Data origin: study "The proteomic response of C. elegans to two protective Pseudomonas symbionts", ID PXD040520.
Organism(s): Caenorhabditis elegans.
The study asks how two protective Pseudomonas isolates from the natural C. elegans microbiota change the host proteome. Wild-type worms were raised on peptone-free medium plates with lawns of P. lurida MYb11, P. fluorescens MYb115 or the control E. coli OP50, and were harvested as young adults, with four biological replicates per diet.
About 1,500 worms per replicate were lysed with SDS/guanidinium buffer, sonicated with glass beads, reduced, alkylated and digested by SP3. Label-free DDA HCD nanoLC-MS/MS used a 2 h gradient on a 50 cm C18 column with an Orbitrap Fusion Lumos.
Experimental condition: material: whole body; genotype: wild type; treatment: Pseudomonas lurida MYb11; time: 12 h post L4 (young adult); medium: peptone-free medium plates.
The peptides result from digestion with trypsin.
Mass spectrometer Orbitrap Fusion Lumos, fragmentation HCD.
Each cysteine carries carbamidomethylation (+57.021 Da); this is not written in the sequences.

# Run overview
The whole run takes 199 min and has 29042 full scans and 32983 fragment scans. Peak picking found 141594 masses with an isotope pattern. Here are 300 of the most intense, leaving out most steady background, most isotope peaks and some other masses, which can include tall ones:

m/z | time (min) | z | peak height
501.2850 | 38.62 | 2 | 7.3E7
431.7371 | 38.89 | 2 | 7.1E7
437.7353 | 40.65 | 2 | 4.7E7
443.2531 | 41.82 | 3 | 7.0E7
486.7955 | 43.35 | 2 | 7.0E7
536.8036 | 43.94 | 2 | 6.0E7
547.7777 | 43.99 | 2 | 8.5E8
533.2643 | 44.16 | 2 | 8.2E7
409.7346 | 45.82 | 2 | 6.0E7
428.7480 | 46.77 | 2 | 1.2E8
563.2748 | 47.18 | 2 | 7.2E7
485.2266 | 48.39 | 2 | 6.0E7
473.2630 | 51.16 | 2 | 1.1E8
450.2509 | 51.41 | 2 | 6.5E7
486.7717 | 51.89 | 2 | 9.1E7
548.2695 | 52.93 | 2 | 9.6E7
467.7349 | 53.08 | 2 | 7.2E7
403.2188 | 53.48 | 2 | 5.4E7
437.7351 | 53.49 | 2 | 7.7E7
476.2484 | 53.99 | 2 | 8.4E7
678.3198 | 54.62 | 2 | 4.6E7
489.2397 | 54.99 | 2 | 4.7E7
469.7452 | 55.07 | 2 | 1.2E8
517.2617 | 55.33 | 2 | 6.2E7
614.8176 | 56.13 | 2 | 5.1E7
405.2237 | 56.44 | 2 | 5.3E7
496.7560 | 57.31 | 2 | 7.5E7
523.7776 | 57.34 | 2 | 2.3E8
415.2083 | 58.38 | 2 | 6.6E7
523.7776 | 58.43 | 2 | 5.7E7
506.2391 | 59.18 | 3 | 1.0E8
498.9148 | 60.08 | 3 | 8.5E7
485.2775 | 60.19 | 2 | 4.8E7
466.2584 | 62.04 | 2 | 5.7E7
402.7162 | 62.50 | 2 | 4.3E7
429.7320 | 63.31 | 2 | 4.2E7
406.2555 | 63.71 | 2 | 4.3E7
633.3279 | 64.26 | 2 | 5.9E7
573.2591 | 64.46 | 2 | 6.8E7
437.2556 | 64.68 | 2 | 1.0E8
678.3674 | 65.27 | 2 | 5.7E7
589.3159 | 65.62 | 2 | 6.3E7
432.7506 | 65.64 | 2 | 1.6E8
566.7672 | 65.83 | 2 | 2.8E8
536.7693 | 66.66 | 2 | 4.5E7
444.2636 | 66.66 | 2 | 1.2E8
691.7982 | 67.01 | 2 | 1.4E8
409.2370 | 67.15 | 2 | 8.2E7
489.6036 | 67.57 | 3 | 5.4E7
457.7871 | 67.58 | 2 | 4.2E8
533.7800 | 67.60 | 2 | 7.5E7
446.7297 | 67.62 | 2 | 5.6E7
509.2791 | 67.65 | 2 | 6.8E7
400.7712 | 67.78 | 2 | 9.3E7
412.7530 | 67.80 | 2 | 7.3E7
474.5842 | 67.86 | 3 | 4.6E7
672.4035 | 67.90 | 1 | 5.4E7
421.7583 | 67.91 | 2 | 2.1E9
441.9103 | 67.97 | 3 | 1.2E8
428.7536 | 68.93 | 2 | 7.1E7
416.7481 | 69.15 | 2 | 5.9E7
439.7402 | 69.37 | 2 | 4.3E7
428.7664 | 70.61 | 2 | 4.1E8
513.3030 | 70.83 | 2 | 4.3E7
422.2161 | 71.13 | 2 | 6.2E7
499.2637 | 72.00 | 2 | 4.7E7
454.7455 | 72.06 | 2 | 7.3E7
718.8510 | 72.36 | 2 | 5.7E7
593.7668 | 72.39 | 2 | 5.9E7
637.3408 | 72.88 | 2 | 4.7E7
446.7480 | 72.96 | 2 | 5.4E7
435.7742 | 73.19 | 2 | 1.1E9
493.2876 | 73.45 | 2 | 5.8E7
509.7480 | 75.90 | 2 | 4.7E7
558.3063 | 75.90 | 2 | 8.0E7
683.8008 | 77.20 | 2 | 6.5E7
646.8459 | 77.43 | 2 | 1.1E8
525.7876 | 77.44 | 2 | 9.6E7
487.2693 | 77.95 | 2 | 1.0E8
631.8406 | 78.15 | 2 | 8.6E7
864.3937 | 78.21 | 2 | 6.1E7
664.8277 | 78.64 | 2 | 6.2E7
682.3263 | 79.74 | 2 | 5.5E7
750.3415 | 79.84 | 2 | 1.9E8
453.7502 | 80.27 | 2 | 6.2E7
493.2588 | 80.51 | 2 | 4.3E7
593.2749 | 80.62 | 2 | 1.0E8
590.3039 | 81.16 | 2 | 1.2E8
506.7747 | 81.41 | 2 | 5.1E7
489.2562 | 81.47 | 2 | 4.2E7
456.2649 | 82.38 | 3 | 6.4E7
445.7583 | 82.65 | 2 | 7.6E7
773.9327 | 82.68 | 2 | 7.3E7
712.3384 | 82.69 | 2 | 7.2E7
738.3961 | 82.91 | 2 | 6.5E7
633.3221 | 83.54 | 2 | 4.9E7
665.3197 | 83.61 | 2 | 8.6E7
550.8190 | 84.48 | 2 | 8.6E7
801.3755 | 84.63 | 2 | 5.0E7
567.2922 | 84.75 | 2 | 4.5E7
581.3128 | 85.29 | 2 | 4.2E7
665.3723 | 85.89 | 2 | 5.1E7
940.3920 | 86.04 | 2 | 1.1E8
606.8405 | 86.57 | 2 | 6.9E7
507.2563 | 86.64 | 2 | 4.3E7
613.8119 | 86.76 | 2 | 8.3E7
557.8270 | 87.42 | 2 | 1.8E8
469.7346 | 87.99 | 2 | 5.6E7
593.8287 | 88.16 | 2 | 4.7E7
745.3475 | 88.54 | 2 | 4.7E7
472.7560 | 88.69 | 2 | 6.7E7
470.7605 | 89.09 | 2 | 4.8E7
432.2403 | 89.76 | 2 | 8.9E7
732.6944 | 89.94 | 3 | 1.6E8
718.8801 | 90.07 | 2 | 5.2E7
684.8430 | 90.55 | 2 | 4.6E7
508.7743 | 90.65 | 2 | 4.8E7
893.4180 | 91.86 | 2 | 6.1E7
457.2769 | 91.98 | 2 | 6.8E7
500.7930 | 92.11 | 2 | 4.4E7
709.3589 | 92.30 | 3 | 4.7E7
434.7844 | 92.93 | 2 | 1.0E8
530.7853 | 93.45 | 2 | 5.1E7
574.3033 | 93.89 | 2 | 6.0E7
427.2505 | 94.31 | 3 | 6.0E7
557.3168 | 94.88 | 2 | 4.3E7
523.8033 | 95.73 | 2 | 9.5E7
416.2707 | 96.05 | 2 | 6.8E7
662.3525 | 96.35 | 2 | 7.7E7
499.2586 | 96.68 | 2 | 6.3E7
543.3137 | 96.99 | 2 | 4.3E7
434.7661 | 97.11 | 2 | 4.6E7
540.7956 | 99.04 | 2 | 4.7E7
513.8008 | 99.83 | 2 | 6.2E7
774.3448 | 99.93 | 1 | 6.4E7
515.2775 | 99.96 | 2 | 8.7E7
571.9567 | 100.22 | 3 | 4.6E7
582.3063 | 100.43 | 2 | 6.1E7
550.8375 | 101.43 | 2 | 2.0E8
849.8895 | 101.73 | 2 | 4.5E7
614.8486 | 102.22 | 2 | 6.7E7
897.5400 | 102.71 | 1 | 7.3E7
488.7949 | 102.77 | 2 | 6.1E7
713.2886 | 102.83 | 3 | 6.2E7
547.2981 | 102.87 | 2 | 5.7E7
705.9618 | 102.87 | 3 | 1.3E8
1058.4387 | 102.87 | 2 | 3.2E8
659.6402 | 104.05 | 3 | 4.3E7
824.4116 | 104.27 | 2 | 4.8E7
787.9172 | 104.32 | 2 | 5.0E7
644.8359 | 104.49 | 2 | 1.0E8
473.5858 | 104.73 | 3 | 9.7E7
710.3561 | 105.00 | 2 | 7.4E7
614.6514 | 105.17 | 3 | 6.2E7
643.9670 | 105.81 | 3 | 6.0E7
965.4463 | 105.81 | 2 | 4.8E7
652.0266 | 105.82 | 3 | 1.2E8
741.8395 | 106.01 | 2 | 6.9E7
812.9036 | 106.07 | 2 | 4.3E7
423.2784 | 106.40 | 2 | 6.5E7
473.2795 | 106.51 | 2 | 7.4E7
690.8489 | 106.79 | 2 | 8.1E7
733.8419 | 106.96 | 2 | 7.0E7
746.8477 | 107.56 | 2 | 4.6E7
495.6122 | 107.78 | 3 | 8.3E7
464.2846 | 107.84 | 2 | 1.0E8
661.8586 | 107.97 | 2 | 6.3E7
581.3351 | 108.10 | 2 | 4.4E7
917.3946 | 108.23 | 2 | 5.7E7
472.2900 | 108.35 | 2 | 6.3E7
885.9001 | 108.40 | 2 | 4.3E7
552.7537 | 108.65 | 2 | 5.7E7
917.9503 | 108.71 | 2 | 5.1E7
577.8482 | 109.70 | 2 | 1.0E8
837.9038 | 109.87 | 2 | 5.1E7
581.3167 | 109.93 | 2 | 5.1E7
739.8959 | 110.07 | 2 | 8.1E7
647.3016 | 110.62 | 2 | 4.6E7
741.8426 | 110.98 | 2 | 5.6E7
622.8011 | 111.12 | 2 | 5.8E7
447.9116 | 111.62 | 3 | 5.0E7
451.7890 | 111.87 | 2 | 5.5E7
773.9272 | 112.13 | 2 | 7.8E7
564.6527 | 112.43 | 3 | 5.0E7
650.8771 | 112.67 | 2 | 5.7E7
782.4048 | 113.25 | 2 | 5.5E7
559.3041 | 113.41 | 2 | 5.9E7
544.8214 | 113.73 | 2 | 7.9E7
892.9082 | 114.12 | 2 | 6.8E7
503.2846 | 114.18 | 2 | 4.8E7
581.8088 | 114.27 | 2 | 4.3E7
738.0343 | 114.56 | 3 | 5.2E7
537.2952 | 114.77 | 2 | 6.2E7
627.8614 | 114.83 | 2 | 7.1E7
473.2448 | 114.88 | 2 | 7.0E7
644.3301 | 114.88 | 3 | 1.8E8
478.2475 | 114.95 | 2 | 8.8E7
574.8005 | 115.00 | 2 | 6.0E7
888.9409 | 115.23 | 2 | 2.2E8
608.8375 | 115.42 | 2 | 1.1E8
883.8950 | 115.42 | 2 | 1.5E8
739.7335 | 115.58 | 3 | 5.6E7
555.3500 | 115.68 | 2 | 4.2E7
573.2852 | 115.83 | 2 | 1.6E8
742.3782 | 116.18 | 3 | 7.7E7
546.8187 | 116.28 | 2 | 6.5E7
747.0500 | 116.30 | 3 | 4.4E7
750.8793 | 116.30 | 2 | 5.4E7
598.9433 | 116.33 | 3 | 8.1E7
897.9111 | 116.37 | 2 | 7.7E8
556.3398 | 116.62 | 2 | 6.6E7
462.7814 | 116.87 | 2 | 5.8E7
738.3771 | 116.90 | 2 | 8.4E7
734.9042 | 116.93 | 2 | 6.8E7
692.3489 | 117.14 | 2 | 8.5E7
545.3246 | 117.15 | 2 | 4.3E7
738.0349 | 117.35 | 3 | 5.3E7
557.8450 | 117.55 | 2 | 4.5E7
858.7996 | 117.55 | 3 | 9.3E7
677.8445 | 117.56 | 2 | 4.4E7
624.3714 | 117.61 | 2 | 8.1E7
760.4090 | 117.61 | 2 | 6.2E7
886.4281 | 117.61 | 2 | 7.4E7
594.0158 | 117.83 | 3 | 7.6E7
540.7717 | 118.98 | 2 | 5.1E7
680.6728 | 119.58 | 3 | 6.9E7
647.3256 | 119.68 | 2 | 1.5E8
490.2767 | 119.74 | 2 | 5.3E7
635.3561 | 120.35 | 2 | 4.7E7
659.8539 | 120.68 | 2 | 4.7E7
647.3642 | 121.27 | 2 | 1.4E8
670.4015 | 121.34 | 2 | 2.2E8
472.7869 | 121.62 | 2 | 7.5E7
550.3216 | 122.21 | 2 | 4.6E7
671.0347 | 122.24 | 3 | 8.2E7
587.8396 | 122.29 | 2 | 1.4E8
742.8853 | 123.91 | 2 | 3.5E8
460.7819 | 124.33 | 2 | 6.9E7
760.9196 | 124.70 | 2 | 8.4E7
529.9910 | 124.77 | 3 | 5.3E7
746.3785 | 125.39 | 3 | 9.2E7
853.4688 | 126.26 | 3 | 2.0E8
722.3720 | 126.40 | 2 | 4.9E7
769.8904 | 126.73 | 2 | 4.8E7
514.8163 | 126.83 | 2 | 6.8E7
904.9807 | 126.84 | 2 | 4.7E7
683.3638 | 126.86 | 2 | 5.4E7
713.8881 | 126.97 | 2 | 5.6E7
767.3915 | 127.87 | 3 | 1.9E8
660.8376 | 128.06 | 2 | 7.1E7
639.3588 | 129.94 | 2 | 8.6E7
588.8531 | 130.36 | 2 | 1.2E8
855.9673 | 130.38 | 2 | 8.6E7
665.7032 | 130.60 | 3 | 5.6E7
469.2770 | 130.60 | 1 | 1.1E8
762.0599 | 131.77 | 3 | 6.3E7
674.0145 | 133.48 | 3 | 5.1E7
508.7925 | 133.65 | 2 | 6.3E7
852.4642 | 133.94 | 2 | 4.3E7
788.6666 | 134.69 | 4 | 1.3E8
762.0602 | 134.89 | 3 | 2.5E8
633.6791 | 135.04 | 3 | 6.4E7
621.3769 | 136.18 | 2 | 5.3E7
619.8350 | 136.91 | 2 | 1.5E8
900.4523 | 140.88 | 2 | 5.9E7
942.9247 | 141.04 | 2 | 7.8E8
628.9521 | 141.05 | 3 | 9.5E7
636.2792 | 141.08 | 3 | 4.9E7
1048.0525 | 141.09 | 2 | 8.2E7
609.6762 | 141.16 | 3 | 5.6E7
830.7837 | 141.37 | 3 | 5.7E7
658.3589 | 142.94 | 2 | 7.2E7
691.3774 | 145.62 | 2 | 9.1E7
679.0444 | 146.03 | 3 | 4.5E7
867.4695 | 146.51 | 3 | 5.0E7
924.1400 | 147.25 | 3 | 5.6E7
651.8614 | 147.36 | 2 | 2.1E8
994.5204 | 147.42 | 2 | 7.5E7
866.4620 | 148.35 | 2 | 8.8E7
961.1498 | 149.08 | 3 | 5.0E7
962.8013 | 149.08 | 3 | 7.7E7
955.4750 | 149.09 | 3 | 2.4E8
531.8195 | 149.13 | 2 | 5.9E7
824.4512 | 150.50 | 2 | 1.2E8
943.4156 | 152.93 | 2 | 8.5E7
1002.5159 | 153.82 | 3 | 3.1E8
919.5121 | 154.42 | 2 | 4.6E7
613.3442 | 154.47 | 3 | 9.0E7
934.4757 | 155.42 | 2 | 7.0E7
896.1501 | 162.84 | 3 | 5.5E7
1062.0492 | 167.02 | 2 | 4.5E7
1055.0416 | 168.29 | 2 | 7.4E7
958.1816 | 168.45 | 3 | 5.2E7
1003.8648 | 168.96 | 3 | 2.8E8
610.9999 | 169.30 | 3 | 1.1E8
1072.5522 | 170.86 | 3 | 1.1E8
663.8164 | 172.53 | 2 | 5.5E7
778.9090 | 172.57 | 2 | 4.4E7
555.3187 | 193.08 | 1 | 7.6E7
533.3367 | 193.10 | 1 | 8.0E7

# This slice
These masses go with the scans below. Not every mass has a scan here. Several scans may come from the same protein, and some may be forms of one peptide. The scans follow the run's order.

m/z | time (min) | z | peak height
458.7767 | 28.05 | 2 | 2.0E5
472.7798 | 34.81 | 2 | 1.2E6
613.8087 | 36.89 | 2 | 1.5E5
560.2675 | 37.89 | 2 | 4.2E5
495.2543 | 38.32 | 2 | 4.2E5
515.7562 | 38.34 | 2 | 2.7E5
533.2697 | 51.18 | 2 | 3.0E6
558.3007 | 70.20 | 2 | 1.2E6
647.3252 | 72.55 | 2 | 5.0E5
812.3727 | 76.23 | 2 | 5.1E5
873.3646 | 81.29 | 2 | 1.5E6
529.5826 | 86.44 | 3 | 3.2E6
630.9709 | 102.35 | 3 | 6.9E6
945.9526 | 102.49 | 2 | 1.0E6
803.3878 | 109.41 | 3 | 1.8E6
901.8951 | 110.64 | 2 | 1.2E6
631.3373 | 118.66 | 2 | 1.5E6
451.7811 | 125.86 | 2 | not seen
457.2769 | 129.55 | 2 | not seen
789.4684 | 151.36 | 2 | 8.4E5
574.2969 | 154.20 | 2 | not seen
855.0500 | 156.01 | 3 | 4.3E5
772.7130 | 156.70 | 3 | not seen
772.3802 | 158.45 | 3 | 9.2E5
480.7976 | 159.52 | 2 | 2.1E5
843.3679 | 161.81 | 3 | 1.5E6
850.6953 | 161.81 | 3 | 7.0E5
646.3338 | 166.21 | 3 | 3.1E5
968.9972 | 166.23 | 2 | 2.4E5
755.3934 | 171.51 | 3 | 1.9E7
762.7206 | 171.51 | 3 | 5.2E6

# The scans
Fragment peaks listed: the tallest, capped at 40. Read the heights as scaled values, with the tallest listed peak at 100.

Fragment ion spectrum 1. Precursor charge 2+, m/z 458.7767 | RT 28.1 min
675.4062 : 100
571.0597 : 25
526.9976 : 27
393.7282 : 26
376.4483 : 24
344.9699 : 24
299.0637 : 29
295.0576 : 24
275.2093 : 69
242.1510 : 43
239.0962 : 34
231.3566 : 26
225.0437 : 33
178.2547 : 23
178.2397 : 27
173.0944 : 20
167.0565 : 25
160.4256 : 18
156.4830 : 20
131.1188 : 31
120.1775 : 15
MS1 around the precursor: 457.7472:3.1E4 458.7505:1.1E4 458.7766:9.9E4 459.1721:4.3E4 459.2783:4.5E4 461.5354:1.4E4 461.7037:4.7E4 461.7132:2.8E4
Explained peaks:
242.1510  b2
275.2093  y2
393.7282  y7-NH3++
675.4062  y6
Interpretation: IQTAIDKK
Confidence: 0.70

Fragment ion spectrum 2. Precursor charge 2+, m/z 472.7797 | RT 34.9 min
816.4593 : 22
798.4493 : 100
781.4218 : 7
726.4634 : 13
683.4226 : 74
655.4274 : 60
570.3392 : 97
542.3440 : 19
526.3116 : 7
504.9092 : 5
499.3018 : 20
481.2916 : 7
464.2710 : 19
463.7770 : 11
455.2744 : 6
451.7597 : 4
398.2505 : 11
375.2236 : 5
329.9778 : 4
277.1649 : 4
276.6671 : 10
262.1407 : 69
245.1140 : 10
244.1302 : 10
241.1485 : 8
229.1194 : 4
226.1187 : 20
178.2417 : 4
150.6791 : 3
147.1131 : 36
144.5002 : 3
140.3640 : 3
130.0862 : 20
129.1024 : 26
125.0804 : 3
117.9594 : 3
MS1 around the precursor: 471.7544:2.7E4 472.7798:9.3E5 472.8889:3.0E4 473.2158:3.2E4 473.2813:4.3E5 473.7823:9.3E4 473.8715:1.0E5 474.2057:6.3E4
Explained peaks:
129.1024  y1-H2O
130.0862  y1-NH3
147.1131  y1
229.1194  ID internal
241.1485  b4-H2O++
244.1302  y2-H2O
245.1140  y2-NH3
262.1407  y2
276.6671  b5-H2O++
375.2236  y3
398.2505  b3
463.7770  prec-H2O++
464.2710  prec-NH3++
481.2916  b4-H2O
499.3018  b4
542.3440  a5
570.3392  b5
655.4274  a6
683.4226  b6
781.4218  b7-NH3
798.4493  b7
Interpretation: RIQTAIDK
Confidence: 0.99

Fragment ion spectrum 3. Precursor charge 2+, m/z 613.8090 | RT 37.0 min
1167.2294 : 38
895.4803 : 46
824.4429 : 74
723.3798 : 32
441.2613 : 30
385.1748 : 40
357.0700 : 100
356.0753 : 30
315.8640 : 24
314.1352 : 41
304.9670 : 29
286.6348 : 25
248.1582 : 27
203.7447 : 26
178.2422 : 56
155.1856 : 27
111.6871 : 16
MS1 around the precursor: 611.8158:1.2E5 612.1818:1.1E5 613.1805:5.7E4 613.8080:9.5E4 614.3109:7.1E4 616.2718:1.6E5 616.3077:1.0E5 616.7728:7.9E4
Explained peaks:
248.1582  y2
314.1352  b3-H2O
385.1748  b4-H2O
723.3798  y7
824.4429  y8
895.4803  y9
Interpretation: [Acetyl]-STTATATTTTTK
Confidence: 0.90

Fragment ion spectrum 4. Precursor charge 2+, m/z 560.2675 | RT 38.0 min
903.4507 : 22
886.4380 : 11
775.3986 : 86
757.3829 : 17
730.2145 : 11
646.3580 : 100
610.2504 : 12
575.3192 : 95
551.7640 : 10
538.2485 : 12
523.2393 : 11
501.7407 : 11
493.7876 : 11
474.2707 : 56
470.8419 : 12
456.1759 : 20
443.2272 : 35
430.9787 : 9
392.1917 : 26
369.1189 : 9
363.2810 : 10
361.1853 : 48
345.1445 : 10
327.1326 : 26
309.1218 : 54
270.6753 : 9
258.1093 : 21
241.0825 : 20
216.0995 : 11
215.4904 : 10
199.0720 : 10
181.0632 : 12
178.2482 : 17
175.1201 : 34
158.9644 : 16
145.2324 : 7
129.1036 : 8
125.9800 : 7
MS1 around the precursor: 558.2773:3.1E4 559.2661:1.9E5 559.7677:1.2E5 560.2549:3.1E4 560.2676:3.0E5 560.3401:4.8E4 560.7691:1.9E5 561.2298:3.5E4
Explained peaks:
175.1201  y1
199.0720  b2-H2O
216.0995  SQ internal
258.1093  QE internal
327.1326  b3-H2O
345.1445  b3
361.1853  y3
443.2272  y8-H2O++
456.1759  b4-H2O
474.2707  y4
575.3192  y5
646.3580  y6
757.3829  y7-H2O
775.3986  y7
886.4380  y8-NH3
903.4507  y8
Interpretation: ESQEATLADR
Confidence: 0.99

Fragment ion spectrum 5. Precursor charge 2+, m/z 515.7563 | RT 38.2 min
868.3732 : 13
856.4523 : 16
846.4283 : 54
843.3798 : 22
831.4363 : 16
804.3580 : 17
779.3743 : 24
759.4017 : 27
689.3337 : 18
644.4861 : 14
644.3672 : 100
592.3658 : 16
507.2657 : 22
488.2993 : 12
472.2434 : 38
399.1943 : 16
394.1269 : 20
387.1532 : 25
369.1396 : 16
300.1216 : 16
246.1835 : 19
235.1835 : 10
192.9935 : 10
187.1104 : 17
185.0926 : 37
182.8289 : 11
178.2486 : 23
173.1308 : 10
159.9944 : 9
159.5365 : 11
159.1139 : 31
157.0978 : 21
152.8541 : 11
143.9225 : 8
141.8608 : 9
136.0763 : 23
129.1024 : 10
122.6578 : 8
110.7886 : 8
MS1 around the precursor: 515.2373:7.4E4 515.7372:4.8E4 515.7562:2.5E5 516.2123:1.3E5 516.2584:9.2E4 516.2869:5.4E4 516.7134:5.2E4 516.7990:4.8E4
Explained peaks:
129.1024  y1-H2O
157.0978  a2
185.0926  b2
246.1835  y2
300.1216  PSD internal
369.1396  b4-H2O
387.1532  b4
399.1943  PTAE internal
472.2434  y9++
644.3672  y6
759.4017  y7
846.4283  y8
Interpretation: SPSDPTAEVK
Confidence: 0.99

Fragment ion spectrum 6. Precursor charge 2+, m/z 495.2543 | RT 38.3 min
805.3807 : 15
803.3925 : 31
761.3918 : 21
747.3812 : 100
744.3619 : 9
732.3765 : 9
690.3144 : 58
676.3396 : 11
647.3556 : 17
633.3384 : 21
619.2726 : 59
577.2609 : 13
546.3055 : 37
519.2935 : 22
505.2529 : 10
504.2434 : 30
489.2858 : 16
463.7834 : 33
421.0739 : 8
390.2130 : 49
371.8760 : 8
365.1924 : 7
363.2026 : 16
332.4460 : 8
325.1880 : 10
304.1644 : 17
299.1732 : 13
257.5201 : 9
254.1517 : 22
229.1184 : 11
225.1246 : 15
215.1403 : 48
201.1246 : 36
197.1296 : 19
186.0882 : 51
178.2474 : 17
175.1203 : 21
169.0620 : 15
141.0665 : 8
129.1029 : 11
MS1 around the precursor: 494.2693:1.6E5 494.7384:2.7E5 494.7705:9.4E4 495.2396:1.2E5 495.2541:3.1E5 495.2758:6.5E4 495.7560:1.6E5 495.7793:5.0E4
Explained peaks:
175.1203  y1
215.1403  a2
225.1246  b2-H2O
365.1924  y9-H2O++
390.2130  y4
489.2858  y5
546.3055  y6
633.3384  y7
747.3812  y9
Interpretation: ELGGSGVGTGR
Confidence: 0.99
Likely co-fragmented peptide: ANLADAEER, charge 2, m/z 494.74; its peaks: b2 186.0882, b3 299.1732, y2 304.1644, y4 504.2434, y5 619.2726, y6 690.3144, y7 803.3925

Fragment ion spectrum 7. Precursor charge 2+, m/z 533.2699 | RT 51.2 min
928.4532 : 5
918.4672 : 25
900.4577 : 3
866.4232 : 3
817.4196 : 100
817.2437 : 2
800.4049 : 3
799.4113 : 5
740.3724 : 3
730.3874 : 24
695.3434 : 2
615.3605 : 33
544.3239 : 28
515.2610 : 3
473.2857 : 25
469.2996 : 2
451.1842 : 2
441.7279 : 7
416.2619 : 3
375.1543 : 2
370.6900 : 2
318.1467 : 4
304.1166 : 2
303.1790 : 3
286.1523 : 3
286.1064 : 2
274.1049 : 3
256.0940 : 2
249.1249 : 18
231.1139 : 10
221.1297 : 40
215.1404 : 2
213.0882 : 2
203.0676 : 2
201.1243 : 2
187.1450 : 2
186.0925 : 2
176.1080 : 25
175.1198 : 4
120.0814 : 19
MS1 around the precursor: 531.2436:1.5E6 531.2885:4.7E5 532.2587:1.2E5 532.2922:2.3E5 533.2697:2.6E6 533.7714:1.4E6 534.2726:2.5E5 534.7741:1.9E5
Explained peaks:
120.0814  imm. F
175.1198  y1
203.0676  SD internal
221.1297  a2
231.1139  b2-H2O
249.1249  b2
256.0940  SDA-H2O internal
274.1049  SDA internal
286.1064  TSD-H2O internal
286.1523  y2-NH3
303.1790  y2
304.1166  TSD internal
318.1467  b3-H2O
375.1543  TSDA internal
416.2619  y3
451.1842  b4
473.2857  y4
544.3239  y5
615.3605  y6
730.3874  y7
799.4113  y8-H2O
817.4196  y8
900.4577  y9-H2O
918.4672  y9
Interpretation: FTSDAAGIQR
Confidence: 0.99

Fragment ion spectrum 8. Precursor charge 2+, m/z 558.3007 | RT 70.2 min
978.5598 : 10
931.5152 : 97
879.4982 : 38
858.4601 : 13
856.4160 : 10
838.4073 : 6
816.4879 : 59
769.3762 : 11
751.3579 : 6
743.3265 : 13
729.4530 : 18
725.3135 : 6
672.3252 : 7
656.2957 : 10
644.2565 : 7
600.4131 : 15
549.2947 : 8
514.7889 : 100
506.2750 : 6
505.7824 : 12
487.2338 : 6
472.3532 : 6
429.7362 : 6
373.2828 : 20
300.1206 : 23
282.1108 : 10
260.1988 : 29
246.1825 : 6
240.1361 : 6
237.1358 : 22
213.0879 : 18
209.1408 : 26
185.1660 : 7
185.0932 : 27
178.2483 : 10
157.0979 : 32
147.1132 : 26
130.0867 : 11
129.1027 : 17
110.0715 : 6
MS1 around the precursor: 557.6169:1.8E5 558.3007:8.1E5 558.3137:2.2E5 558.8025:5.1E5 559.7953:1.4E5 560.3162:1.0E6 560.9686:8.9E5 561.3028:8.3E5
Explained peaks:
129.1027  y1-H2O
130.0867  y1-NH3
147.1132  y1
157.0979  a2
185.0932  b2
213.0879  PD internal
260.1988  y2
282.1108  b3-H2O
300.1206  b3
373.2828  y3
472.3532  y4
505.7824  y9-H2O++
506.2750  y9-NH3++
514.7889  y9++
549.2947  prec-H2O++
600.4131  y5
644.2565  b6
656.2957  PDSEQV internal
725.3135  b7-H2O
729.4530  y6
743.3265  b7
816.4879  y7
838.4073  b8-H2O
856.4160  b8
931.5152  y8
Interpretation: SPDSEQVLLK
Confidence: 0.99

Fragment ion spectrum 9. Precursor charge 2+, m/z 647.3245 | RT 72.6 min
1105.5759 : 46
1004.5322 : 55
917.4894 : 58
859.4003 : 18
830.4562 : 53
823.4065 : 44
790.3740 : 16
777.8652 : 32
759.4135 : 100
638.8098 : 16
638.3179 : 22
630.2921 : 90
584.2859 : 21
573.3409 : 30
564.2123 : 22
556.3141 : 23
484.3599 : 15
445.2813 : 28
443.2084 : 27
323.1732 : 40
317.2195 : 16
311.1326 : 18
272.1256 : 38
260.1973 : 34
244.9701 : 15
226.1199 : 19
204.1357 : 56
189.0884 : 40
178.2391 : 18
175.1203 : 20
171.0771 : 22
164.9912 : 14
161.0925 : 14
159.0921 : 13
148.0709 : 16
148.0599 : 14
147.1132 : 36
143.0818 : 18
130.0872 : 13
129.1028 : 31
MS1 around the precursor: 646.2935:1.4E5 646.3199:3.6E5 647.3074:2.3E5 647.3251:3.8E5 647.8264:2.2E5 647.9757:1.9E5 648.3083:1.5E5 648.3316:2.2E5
Explained peaks:
129.1028  y1-H2O
130.0872  y1-NH3
147.1132  y1
159.0921  imm. W
161.0925  a2
171.0771  b2-H2O
189.0884  b2
204.1357  y2
272.1256  b3-H2O
317.2195  y3
443.2084  WQQ internal
445.2813  y4
556.3141  y5-NH3
573.3409  y5
638.3179  prec-H2O++
638.8098  prec-NH3++
759.4135  y6
830.4562  y7
917.4894  y8
1004.5322  y9
1105.5759  y10
Interpretation: STTSSAWQQIGK
Confidence: 0.99

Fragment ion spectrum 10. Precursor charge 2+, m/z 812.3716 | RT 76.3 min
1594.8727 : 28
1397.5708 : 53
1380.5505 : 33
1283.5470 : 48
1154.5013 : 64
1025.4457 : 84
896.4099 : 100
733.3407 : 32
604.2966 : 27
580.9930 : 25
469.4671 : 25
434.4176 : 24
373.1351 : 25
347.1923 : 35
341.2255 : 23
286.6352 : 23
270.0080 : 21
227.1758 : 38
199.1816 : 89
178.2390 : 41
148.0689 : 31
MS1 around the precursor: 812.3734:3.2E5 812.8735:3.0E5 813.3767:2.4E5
Explained peaks:
199.1816  a2
227.1758  b2
347.1923  y3
373.1351  NEE internal
604.2966  y5
733.3407  y6
896.4099  y7
1025.4457  y8
1154.5013  y9
1283.5470  y10
1380.5505  y11-NH3
1397.5708  y11
Interpretation: LLNEEEYEEQAEK
Confidence: 0.99

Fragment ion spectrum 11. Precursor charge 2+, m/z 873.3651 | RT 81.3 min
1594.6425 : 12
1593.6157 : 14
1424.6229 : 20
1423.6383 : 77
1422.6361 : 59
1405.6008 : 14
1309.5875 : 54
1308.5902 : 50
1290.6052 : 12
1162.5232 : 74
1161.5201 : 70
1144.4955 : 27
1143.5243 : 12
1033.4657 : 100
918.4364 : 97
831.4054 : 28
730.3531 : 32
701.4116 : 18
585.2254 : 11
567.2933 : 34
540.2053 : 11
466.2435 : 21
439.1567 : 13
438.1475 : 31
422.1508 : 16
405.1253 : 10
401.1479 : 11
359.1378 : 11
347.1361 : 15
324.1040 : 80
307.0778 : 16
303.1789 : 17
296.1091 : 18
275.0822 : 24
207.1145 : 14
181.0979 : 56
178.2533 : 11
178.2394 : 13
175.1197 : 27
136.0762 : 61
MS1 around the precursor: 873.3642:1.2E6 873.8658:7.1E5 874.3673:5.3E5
Explained peaks:
136.0762  imm. Y
175.1197  y1
275.0822  CN internal
296.1091  a2
303.1789  y2
324.1040  b2
422.1508  CNF internal
438.1475  b3
466.2435  y3
567.2933  y4
730.3531  y5
831.4054  y6
918.4364  y7
1033.4657  y8
1143.5243  y9-H2O
1144.4955  y9-NH3
1161.5201  y9
1162.5232  y9 isotope
1308.5902  y10
1309.5875  y10 isotope
1405.6008  y11-NH3
1422.6361  y11
1423.6383  y11 isotope
Interpretation: YCNFQDSTYTYQR
Confidence: 0.99

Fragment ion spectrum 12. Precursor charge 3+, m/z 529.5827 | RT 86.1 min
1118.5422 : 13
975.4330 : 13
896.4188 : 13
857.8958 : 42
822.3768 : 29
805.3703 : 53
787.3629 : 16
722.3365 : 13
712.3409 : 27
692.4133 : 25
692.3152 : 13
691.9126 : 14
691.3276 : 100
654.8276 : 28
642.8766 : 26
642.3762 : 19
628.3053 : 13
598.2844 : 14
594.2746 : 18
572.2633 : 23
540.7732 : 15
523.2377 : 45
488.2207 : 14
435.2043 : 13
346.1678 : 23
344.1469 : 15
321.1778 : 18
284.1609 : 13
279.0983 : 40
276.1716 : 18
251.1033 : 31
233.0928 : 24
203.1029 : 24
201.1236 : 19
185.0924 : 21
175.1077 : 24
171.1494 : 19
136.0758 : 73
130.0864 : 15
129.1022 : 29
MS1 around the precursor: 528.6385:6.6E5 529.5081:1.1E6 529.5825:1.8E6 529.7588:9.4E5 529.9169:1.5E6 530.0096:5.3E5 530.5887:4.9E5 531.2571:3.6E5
Explained peaks:
129.1022  y1-H2O
130.0864  y1-NH3
136.0758  imm. Y
251.1033  a2
276.1716  FK internal
279.0983  b2
321.1778  y3
344.1469  DLD internal
346.1678  y7++
523.2377  y5
540.7732  y10++
594.2746  y6
598.2844  y11++
654.8276  y12++
691.3276  y7
712.3409  y13++
787.3629  y8-H2O
805.3703  y8
896.4188  b7
Interpretation: YDLDFKNPASDSSK
Confidence: 0.99

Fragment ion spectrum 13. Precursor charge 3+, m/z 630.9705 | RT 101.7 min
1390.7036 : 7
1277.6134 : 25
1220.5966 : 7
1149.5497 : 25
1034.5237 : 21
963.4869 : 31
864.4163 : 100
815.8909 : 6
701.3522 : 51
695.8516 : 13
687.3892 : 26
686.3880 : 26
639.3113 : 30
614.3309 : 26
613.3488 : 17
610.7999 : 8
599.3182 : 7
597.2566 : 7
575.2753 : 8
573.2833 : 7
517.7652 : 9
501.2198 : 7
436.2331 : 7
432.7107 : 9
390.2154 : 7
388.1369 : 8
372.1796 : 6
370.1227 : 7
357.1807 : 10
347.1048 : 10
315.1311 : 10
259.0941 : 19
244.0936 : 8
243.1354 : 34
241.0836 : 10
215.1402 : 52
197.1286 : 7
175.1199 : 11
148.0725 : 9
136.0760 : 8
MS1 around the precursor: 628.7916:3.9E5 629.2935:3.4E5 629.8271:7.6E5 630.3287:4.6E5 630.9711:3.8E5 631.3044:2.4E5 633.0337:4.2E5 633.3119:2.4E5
Explained peaks:
136.0760  imm. Y
175.1199  y1
215.1402  a2
241.0836  EE-H2O internal
243.1354  b2
244.0936  GAD internal
259.0941  EE internal
315.1311  GADA internal
357.1807  LGAD internal
372.1796  b3
388.1369  EEE internal
432.7107  y7++
436.2331  y3
501.2198  b4
517.7652  y9++
575.2753  y10++
610.7999  y11++
639.3113  y12++
695.8516  y13++
701.3522  y6
815.8909  y15-H2O++
864.4163  y7
963.4869  y8
1034.5237  y9
1149.5497  y10
1220.5966  y11
1277.6134  y12
1390.7036  y13
Interpretation: IEEELGADAVYAGHNFR
Confidence: 0.99

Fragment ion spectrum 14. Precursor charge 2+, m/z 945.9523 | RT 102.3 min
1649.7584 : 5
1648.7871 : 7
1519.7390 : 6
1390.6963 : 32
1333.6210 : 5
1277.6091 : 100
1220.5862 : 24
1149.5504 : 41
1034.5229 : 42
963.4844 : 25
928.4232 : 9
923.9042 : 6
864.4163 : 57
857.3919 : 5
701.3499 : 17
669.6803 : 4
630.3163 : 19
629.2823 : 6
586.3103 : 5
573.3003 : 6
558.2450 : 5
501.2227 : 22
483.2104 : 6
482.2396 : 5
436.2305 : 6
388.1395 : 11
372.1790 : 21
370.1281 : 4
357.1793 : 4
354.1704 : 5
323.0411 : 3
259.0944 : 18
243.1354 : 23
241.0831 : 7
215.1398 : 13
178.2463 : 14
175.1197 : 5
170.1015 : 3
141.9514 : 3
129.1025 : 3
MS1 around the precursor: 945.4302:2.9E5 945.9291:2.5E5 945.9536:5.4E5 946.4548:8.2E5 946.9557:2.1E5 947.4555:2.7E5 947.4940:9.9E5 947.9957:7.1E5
Same neutral mass as scan 13, in a different charge state. Shared peaks include scan 13's y6, y7, y8, y9, y10, y11, y12 and y13.
Explained peaks:
175.1197  y1
215.1398  a2
241.0831  EE-H2O internal
243.1354  b2
259.0944  EE internal
354.1704  b3-H2O
357.1793  LGAD internal
370.1281  EEE-H2O internal
372.1790  b3
388.1395  EEE internal
436.2305  y3
483.2104  b4-H2O
501.2227  b4
630.3163  y5
701.3499  y6
857.3919  b8
864.4163  y7
928.4232  b9
963.4844  y8
1034.5229  y9
1149.5504  y10
1220.5862  y11
1277.6091  y12
1390.6963  y13
1519.7390  y14
1648.7871  y15
Interpretation: IEEELGADAVYAGHNFR
Confidence: 0.99

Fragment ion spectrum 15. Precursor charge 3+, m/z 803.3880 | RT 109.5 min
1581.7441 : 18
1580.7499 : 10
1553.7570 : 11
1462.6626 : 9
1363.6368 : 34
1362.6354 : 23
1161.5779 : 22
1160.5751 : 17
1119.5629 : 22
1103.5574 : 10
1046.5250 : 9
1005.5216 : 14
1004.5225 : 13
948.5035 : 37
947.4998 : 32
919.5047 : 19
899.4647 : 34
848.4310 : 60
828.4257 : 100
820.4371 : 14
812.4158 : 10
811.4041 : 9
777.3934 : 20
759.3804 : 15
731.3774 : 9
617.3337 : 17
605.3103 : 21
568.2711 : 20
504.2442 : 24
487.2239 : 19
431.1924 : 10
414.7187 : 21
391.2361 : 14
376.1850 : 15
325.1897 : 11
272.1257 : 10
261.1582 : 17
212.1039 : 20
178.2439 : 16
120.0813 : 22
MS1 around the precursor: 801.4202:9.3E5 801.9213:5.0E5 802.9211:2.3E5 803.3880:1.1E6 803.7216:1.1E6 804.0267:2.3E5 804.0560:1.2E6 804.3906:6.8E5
Explained peaks:
120.0813  imm. F
212.1039  PN internal
261.1582  y2
272.1257  VGD internal
325.1897  PNI internal
376.1850  y3
414.7187  y7++
487.2239  y4-NH3
504.2442  y4
605.3103  b5
617.3337  y5
731.3774  y6
759.3804  b7-H2O
777.3934  b7
811.4041  y7-NH3
820.4371  a8
828.4257  y7
848.4310  b8
899.4647  y8
919.5047  a9
947.4998  b9
948.5035  b9 isotope
1004.5225  b10
1005.5216  b10 isotope
1046.5250  y9
1103.5574  y10
1160.5751  y11
1161.5779  y11 isotope
1362.6354  b14
1363.6368  b14 isotope
1580.7499  b16
1581.7441  b16 isotope
Interpretation: RYGLDATAVGDEGGFAPNIQDNK
Confidence: 0.99

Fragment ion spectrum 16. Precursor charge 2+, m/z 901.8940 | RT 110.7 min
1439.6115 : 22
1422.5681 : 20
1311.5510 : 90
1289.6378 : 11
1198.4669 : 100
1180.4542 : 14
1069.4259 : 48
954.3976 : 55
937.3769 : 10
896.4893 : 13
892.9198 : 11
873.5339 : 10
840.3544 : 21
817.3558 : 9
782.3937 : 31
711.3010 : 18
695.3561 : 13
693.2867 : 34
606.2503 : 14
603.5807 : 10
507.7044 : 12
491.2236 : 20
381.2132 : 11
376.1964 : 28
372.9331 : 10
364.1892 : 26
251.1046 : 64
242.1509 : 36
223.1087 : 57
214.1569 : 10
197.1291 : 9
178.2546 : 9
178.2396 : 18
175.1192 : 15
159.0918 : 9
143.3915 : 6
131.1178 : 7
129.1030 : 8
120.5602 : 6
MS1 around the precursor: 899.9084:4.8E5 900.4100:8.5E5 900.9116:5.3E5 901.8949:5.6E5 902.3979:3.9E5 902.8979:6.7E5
Explained peaks:
175.1192  y1
214.1569  LQ-CO internal
223.1087  a2
242.1509  LQ internal
251.1046  b2
364.1892  b3
376.1964  y3
491.2236  y4
606.2503  y5
693.2867  y6
711.3010  y12-H2O++
840.3544  y7
937.3769  y8-NH3
954.3976  y8
1069.4259  y9
1180.4542  y10-H2O
1198.4669  y10
1311.5510  y11
1439.6115  y12
Interpretation: SYLQIEDNFSDDNSR
Confidence: 0.99

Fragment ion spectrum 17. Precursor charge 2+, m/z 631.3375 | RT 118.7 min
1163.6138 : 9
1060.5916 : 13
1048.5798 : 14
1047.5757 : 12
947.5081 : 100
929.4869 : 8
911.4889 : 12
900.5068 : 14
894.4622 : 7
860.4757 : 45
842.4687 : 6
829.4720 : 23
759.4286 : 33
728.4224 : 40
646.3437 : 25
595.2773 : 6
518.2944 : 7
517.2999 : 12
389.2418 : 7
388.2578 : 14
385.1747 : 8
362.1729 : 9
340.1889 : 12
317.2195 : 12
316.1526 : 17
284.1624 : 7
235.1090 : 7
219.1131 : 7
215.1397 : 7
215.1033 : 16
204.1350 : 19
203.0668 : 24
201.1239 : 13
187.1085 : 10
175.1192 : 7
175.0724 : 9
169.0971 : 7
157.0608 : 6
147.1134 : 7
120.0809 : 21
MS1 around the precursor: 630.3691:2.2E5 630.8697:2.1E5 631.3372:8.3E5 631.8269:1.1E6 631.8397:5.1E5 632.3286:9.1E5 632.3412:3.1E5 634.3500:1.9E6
Explained peaks:
120.0809  imm. F
147.1134  y1
187.1085  a2
215.1033  b2
340.1889  PLE internal
362.1729  b3
389.2418  y3
728.4224  y6
829.4720  y7
900.5068  y8
1047.5757  y9
1048.5798  y9 isotope
Interpretation: VDFATPLEIEK
Confidence: 0.99
Likely co-fragmented peptide: SDISTLEEALGK, charge 2, m/z 631.83; its peaks: b2 203.0668, y2 204.1350, b3 316.1526, y3 317.2195, y4 388.2578, y5 517.2999, y6 646.3437, y7 759.4286, y8 860.4757, y9 947.5081, y10 1060.5916

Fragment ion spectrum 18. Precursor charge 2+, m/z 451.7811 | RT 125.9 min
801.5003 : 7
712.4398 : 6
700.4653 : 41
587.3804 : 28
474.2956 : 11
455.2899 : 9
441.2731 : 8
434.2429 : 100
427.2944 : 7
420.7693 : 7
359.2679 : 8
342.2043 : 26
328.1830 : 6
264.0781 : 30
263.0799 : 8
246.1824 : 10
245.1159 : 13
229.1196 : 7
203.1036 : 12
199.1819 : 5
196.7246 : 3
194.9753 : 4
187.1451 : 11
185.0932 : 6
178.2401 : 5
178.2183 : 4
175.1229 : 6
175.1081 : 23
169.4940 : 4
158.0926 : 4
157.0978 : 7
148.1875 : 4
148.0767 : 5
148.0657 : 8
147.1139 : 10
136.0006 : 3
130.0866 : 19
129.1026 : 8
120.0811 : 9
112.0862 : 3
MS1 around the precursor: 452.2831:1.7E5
Explained peaks:
129.1026  y1-H2O
130.0866  y1-NH3
147.1139  y1
175.1081  a2
185.0932  b2-H2O
203.1036  b2
246.1824  y2
342.2043  LLD internal
359.2679  y3
441.2731  LDLV internal
455.2899  LLDL internal
474.2956  y4
587.3804  y5
700.4653  y6
Interpretation: TTLLDLVK
Confidence: 0.99

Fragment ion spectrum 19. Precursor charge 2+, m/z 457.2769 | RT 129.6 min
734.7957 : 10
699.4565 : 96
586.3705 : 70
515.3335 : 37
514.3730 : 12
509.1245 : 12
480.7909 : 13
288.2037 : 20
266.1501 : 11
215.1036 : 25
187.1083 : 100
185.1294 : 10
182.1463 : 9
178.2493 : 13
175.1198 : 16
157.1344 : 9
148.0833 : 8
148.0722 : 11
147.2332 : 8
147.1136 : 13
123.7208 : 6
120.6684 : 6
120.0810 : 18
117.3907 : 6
Explained peaks:
157.1344  LA-CO internal
175.1198  y1
185.1294  LA internal
187.1083  a2
215.1036  b2
288.2037  y2
515.3335  y4
586.3705  y5
699.4565  y6
Interpretation: DVLANLLR
Confidence: 0.99

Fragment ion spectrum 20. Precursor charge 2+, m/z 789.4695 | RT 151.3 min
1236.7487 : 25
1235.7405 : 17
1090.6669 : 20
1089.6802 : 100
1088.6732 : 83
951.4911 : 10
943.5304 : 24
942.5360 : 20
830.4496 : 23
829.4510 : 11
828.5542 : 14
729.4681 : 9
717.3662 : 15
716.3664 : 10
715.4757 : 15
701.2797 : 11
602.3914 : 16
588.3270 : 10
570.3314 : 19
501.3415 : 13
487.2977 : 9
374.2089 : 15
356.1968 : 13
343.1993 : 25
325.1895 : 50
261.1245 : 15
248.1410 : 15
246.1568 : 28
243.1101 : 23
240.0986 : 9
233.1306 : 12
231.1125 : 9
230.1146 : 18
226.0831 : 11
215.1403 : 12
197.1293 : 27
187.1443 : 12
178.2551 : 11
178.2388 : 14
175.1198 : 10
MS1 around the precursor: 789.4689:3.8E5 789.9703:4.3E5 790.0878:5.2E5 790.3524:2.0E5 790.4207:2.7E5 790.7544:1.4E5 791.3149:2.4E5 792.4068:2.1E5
Explained peaks:
187.1443  a2
197.1293  b2-H2O
215.1403  b2
325.1895  b3-H2O
343.1993  b3
374.2089  PYL internal
501.3415  y4
602.3914  y5
715.4757  y6
828.5542  y7
1088.6732  y9
1089.6802  y9 isotope
1235.7405  y10
1236.7487  y10 isotope
Interpretation: ITQFPYLLTIQLK
Confidence: 0.99

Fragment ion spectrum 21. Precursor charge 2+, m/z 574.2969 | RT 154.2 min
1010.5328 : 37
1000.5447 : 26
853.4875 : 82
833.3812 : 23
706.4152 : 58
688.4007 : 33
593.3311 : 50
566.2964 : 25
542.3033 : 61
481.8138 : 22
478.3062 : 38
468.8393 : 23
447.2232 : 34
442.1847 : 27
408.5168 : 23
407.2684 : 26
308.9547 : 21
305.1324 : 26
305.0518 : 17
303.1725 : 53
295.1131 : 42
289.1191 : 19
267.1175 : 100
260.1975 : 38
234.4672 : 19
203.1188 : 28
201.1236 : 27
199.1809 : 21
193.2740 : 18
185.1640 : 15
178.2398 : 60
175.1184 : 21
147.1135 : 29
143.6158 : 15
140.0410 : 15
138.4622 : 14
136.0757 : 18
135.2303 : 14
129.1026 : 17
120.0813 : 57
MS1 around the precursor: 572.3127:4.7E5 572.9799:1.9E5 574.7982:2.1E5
Explained peaks:
120.0813  imm. F
129.1026  y1-H2O
147.1135  y1
260.1975  y2
267.1175  a2
295.1131  b2
407.2684  y3
442.1847  b3
447.2232  FLDA internal
478.3062  y4
542.3033  prec-CH4SO++
593.3311  y5
688.4007  y6-H2O
706.4152  y6
853.4875  y7
1000.5447  y8
Interpretation: M[Oxidation]FFLDAFLK
Confidence: 0.99

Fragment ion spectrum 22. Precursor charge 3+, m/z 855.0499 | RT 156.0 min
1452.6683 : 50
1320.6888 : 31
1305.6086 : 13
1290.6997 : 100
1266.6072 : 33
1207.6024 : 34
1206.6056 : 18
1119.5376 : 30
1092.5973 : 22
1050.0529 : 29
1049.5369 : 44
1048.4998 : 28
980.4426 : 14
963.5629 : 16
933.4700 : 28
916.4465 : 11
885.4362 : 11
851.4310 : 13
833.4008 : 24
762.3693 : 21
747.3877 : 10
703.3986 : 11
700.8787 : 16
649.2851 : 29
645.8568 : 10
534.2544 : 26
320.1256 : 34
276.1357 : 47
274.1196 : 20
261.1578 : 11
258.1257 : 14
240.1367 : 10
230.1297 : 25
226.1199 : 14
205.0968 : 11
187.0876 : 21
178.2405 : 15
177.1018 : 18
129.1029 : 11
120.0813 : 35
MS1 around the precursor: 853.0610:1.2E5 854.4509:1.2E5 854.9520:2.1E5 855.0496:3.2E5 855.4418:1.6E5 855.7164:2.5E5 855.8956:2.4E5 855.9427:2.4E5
Explained peaks:
120.0813  imm. F
129.1029  y1-H2O
177.1018  a2
187.0876  b2-H2O
205.0968  b2
261.1578  y2
320.1256  b3
534.2544  y5
649.2851  y6
762.3693  y7
833.4008  y8
916.4465  y9-CH4SO
980.4426  y9
1305.6086  b12
1452.6683  b13
Interpretation: GFDVTAQKDIDDFMM[Oxidation]ALDGSENK
Confidence: 0.90

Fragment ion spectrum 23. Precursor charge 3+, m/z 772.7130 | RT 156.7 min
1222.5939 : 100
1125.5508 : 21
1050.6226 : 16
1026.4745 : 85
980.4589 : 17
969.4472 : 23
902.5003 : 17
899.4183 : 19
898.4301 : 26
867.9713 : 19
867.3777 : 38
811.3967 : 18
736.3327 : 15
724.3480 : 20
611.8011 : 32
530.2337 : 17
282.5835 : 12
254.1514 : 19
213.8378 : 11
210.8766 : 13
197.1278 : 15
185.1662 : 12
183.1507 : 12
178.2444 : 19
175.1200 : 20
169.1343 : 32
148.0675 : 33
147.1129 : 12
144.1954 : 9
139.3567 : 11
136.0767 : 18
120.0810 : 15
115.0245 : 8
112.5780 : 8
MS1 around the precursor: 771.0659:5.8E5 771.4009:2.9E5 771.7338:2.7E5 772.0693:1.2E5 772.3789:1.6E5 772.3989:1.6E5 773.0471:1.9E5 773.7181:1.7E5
Explained peaks:
120.0810  imm. F
169.1343  PV-CO internal
175.1200  y1
197.1278  PV internal
254.1514  PVG internal
611.8011  y12++
724.3480  y6
736.3327  b6
867.3777  b7
969.4472  y9
980.4589  b8
1026.4745  y10
1125.5508  y11
1222.5939  y12
Interpretation: LAM[Oxidation]QEFMILPVGASSFAEAMR at M+1
Confidence: 0.80
Alternative assignments: LAMQEFM[Oxidation]ILPVGASSFAEAMR at M+1 (prob. 0.05)
Too few site-determining ions to place the modification firmly.

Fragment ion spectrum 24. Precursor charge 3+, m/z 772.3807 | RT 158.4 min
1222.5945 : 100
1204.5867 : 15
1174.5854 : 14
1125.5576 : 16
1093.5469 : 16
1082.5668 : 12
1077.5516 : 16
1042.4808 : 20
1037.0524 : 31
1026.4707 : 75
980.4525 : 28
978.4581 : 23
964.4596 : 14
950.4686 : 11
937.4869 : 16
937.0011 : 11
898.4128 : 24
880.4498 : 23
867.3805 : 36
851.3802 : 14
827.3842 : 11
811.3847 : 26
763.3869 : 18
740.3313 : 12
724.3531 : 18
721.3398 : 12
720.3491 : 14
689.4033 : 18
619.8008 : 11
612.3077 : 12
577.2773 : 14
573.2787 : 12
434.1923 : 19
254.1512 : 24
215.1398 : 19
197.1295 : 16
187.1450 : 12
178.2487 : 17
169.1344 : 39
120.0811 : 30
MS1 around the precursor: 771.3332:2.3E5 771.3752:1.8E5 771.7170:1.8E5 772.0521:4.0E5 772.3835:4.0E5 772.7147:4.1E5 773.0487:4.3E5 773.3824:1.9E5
Explained peaks:
120.0811  imm. F
169.1344  PV-CO internal
197.1295  PV internal
254.1512  PVG internal
573.2787  b5
577.2773  y5
720.3491  b6
724.3531  y6
811.3847  y7
867.3805  b7
898.4128  y8
980.4525  b8
1026.4707  y10
1093.5469  b9
1125.5576  y11
1204.5867  y12-H2O
1222.5945  y12
Interpretation: LAMQEFM[Oxidation]ILPVGASSFAEAMR
Confidence: 0.95

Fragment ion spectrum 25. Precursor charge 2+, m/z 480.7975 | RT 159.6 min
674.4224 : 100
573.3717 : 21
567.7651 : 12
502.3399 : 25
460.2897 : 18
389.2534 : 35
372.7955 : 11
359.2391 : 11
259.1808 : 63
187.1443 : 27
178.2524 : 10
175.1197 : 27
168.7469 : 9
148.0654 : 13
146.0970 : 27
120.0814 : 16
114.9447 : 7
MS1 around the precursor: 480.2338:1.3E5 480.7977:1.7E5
Explained peaks:
175.1197  y1
389.2534  y3
502.3399  y4
Interpretation: YVPVLTIR
Confidence: 0.65

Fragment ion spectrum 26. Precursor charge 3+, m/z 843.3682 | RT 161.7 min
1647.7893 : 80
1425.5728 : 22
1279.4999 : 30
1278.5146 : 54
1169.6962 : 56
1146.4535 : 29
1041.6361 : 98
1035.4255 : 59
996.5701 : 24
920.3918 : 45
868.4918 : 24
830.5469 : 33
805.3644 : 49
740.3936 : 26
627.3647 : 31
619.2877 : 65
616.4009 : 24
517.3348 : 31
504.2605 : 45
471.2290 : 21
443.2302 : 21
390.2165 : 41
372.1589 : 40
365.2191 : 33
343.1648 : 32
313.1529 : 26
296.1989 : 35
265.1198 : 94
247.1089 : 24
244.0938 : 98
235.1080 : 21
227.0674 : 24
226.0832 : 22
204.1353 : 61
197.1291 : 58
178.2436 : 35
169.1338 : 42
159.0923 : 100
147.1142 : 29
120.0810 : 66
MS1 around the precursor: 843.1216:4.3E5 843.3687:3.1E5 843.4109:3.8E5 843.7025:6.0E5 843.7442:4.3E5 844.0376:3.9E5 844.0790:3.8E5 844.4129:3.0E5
Explained peaks:
120.0810  imm. F
147.1142  y1
159.0923  imm. W
169.1338  PV-CO internal
197.1291  PV internal
204.1353  y2
244.0938  DQ internal
265.1198  a2
296.1989  PVV internal
372.1589  b3-H2O
390.2165  y3
471.2290  b4-H2O
504.2605  y4
619.2877  y5
805.3644  y6
920.3918  y7
1035.4255  y8
1146.4535  y9-NH3
1278.5146  y10
1425.5728  y11
Interpretation: EYPVVSIEDAFDQDDWDNWGK
Confidence: 0.99

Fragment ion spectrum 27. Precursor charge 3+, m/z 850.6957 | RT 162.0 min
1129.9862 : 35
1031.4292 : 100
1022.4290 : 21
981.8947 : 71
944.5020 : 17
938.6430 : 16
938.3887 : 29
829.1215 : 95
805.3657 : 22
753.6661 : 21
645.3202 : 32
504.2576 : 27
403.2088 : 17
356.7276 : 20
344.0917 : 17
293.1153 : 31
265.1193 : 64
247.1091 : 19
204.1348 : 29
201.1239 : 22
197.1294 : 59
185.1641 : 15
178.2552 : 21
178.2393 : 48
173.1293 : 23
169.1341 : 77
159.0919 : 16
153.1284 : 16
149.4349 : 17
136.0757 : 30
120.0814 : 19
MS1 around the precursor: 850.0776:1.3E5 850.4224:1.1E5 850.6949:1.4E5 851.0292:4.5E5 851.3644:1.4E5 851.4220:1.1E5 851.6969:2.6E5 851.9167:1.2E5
Explained peaks:
120.0814  imm. F
136.0757  imm. Y
159.0919  imm. W
169.1341  PV-CO internal
173.1293  SI-CO internal
197.1294  PV internal
201.1239  SI internal
204.1348  y2
265.1193  a2
293.1153  b2
504.2576  y4
805.3657  y6
981.8947  y16++
1022.4290  y17-H2O++
1031.4292  y17++
Interpretation: EYPVVSIEDAFDQDDWDNWGK and a sodium ion in place of a proton (+21.982 Da), position not fixed by the fragments
Confidence: 0.40

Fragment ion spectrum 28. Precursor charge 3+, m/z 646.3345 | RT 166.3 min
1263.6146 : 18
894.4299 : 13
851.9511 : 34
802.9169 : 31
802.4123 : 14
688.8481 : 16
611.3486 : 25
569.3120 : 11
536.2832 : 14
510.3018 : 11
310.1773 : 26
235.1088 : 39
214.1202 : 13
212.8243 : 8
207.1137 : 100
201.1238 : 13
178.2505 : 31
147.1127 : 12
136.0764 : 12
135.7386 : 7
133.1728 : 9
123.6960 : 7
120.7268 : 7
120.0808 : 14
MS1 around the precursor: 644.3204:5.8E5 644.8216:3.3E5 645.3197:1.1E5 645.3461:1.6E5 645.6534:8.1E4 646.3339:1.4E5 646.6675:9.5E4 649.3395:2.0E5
Explained peaks:
120.0808  imm. F
136.0764  imm. Y
147.1127  y1
201.1238  LS internal
207.1137  a2
214.1202  VN internal
235.1088  b2
310.1773  y2
510.3018  y4
611.3486  y5
688.8481  y12++
802.4123  y14++
851.9511  y15++
1263.6146  y11
Interpretation: SFVNLLSVTDDITSLYK + a sodium ion in place of a proton (+21.982 Da) (site open)
Confidence: 0.90

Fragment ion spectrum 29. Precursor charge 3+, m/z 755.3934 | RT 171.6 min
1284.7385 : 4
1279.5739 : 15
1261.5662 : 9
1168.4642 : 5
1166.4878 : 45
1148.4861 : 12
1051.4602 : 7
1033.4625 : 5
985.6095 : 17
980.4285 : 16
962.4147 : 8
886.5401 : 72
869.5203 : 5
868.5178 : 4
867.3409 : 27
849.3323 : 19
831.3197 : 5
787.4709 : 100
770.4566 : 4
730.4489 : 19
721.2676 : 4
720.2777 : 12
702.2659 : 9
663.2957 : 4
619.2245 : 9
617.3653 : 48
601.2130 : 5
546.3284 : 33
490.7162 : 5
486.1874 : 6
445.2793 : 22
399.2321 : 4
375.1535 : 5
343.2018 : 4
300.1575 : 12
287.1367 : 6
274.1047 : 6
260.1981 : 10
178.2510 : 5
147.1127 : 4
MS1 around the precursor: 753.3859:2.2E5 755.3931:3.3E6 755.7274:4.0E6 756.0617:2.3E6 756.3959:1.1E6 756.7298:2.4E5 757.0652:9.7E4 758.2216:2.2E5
Explained peaks:
147.1127  y1
260.1981  y2
274.1047  b3
287.1367  TGQ internal
300.1575  IAD internal
343.2018  GLAT internal
375.1535  b4
445.2793  y4
486.1874  b5-H2O
546.3284  y5
601.2130  b6-H2O
617.3653  y6
619.2245  b6
702.2659  b7-H2O
720.2777  b7
730.4489  y7
787.4709  y8
849.3323  b8-H2O
867.3409  b8
869.5203  y9-NH3
886.5401  y9
962.4147  b9-H2O
980.4285  b9
985.6095  y10
1051.4602  b10
1148.4861  b11-H2O
1166.4878  b11
1261.5662  b12-H2O
1279.5739  b12
Interpretation: SGETEDTFIADLVVGLATGQIK
Confidence: 0.99

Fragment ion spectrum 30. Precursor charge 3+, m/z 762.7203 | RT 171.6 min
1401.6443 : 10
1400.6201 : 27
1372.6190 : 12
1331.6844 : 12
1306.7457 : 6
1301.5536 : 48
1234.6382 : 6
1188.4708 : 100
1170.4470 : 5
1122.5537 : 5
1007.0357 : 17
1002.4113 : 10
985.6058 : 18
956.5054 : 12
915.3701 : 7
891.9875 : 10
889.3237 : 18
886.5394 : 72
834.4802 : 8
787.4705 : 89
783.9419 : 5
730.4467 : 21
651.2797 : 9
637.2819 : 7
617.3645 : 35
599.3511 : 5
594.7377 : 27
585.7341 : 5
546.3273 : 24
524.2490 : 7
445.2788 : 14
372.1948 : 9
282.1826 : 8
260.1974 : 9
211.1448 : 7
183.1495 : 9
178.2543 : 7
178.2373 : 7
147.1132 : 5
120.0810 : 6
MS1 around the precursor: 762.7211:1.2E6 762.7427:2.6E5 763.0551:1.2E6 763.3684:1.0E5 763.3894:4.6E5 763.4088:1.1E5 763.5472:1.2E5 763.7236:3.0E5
Compared with scan 29, the neutral mass is about 21.98 Da heavier. Shared peaks include scan 29's y2, y4, y5, y6, y7, y8, y9 and y10. Shifted by that mass: scan 29's b11 to 1188.4708, b12 to 1301.5536.
Explained peaks:
120.0810  imm. F
147.1132  y1
260.1974  y2
445.2788  y4
546.3273  y5
599.3511  y6-H2O
617.3645  y6
730.4467  y7
783.9419  y15++
787.4705  y8
834.4802  y16++
886.5394  y9
891.9875  y17++
956.5054  y18++
985.6058  y10
1007.0357  y19++
1188.4708  b11
1301.5536  b12
1306.7457  y13
1400.6201  b13
Interpretation: SGETEDTFIADLVVGLATGQIK + a sodium ion in place of a proton (+21.982 Da) (site open)
Confidence: 0.90

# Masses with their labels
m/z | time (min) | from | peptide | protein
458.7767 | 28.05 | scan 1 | IQTAIDKK (uncertain) | enol-1, if the peptide is right
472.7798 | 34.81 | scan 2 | RIQTAIDK | enol-1
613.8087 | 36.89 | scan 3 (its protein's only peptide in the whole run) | [Acetyl]-STTATATTTTTK | Small subunit of serine palmitoyltransferase (Q1ZXU7) (rests on one peptide)
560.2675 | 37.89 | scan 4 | ESQEATLADR | Ubiquitin carboxyl-terminal hydrolase 47 (Q22240)
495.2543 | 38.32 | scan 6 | ELGGSGVGTGR | Ubiquitin carboxyl-terminal hydrolase 47 (Q22240)
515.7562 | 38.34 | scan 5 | SPSDPTAEVK | ckb-2
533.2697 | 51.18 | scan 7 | FTSDAAGIQR | kola-4
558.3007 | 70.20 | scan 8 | SPDSEQVLLK | ckb-2
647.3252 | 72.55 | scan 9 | STTSSAWQQIGK | Ubiquitin carboxyl-terminal hydrolase 47 (Q22240)
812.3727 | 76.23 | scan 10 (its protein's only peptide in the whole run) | LLNEEEYEEQAEK | nemp-1 (rests on one peptide)
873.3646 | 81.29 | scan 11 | YCNFQDSTYTYQR | kola-4
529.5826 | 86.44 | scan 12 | YDLDFKNPASDSSK | enol-1
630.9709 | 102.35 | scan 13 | IEEELGADAVYAGHNFR | enol-1
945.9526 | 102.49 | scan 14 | IEEELGADAVYAGHNFR | enol-1
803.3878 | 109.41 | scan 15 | RYGLDATAVGDEGGFAPNIQDNK | enol-1
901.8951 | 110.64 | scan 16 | SYLQIEDNFSDDNSR | inx-13
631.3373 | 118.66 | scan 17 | VDFATPLEIEK | Ubiquitin carboxyl-terminal hydrolase 47 (Q22240)
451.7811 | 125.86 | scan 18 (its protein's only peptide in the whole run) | TTLLDLVK | lnp-1 (rests on one peptide)
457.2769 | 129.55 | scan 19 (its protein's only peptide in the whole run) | DVLANLLR | imb-2 (rests on one peptide)
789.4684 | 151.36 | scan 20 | ITQFPYLLTIQLK | Ubiquitin carboxyl-terminal hydrolase 47 (Q22240)
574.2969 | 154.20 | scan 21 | M[Oxidation]FFLDAFLK | inx-13
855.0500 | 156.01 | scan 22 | GFDVTAQKDIDDFMM[Oxidation]ALDGSENK | enol-1
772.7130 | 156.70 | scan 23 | LAM[Oxidation]QEFMILPVGASSFAEAMR at M+1 (site uncertain) | enol-1
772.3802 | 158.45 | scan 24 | LAMQEFM[Oxidation]ILPVGASSFAEAMR | enol-1
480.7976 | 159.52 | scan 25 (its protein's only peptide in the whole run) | YVPVLTIR (uncertain) | tbx-30, if the peptide is right (rests on one peptide)
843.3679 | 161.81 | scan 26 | EYPVVSIEDAFDQDDWDNWGK | enol-1
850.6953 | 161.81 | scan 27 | EYPVVSIEDAFDQDDWDNWGK + a sodium ion in place of a proton (+21.982 Da) (site open) (only a guess) | enol-1, if the peptide is right
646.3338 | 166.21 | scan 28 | SFVNLLSVTDDITSLYK with a sodium ion in place of a proton (+21.982 Da); the site is not settled | kola-4
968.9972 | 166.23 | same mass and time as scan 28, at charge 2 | SFVNLLSVTDDITSLYK, carrying a sodium ion in place of a proton (+21.982 Da) at an undetermined site | kola-4
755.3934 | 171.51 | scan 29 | SGETEDTFIADLVVGLATGQIK | enol-1
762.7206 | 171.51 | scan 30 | SGETEDTFIADLVVGLATGQIK, carrying a sodium ion in place of a proton (+21.982 Da) at an undetermined site | enol-1

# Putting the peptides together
- Scans 2, 12, 13, 14, 15, 22, 23, 24, 26, 29 and 30: 8 peptides of Enolase (enol-1, Q27527). These scans cover residues 81-103, 163-183, 199-221, 257-270, 287-307, 328-335, 374-395 and 414-430 of its 434 residues. Scans 1 and 27 may belong here too.
- Scans 4, 6, 9, 17 and 20: 5 peptides of Ubiquitin carboxyl-terminal hydrolase 47 (CELE_T05H10.1, Q22240). These scans cover residues 286-298, 334-345, 441-451, 757-766 and 1131-1141 of its 1326 residues.
- Scans 5 and 8: 2 peptides of Choline kinase B2 (ckb-2, P46559). These scans cover residues 12-21 and 297-306 of its 369 residues.
- Scans 7, 11 and 28: 3 peptides of VWFA domain-containing protein (kola-4, Q9XUT9). These scans cover residues 206-222, 416-428 and 483-492 of its 507 residues.
- Scans 16 and 21: 2 peptides of Innexin (inx-13, O44887). These scans cover residues 1-9 and 308-322 of its 385 residues.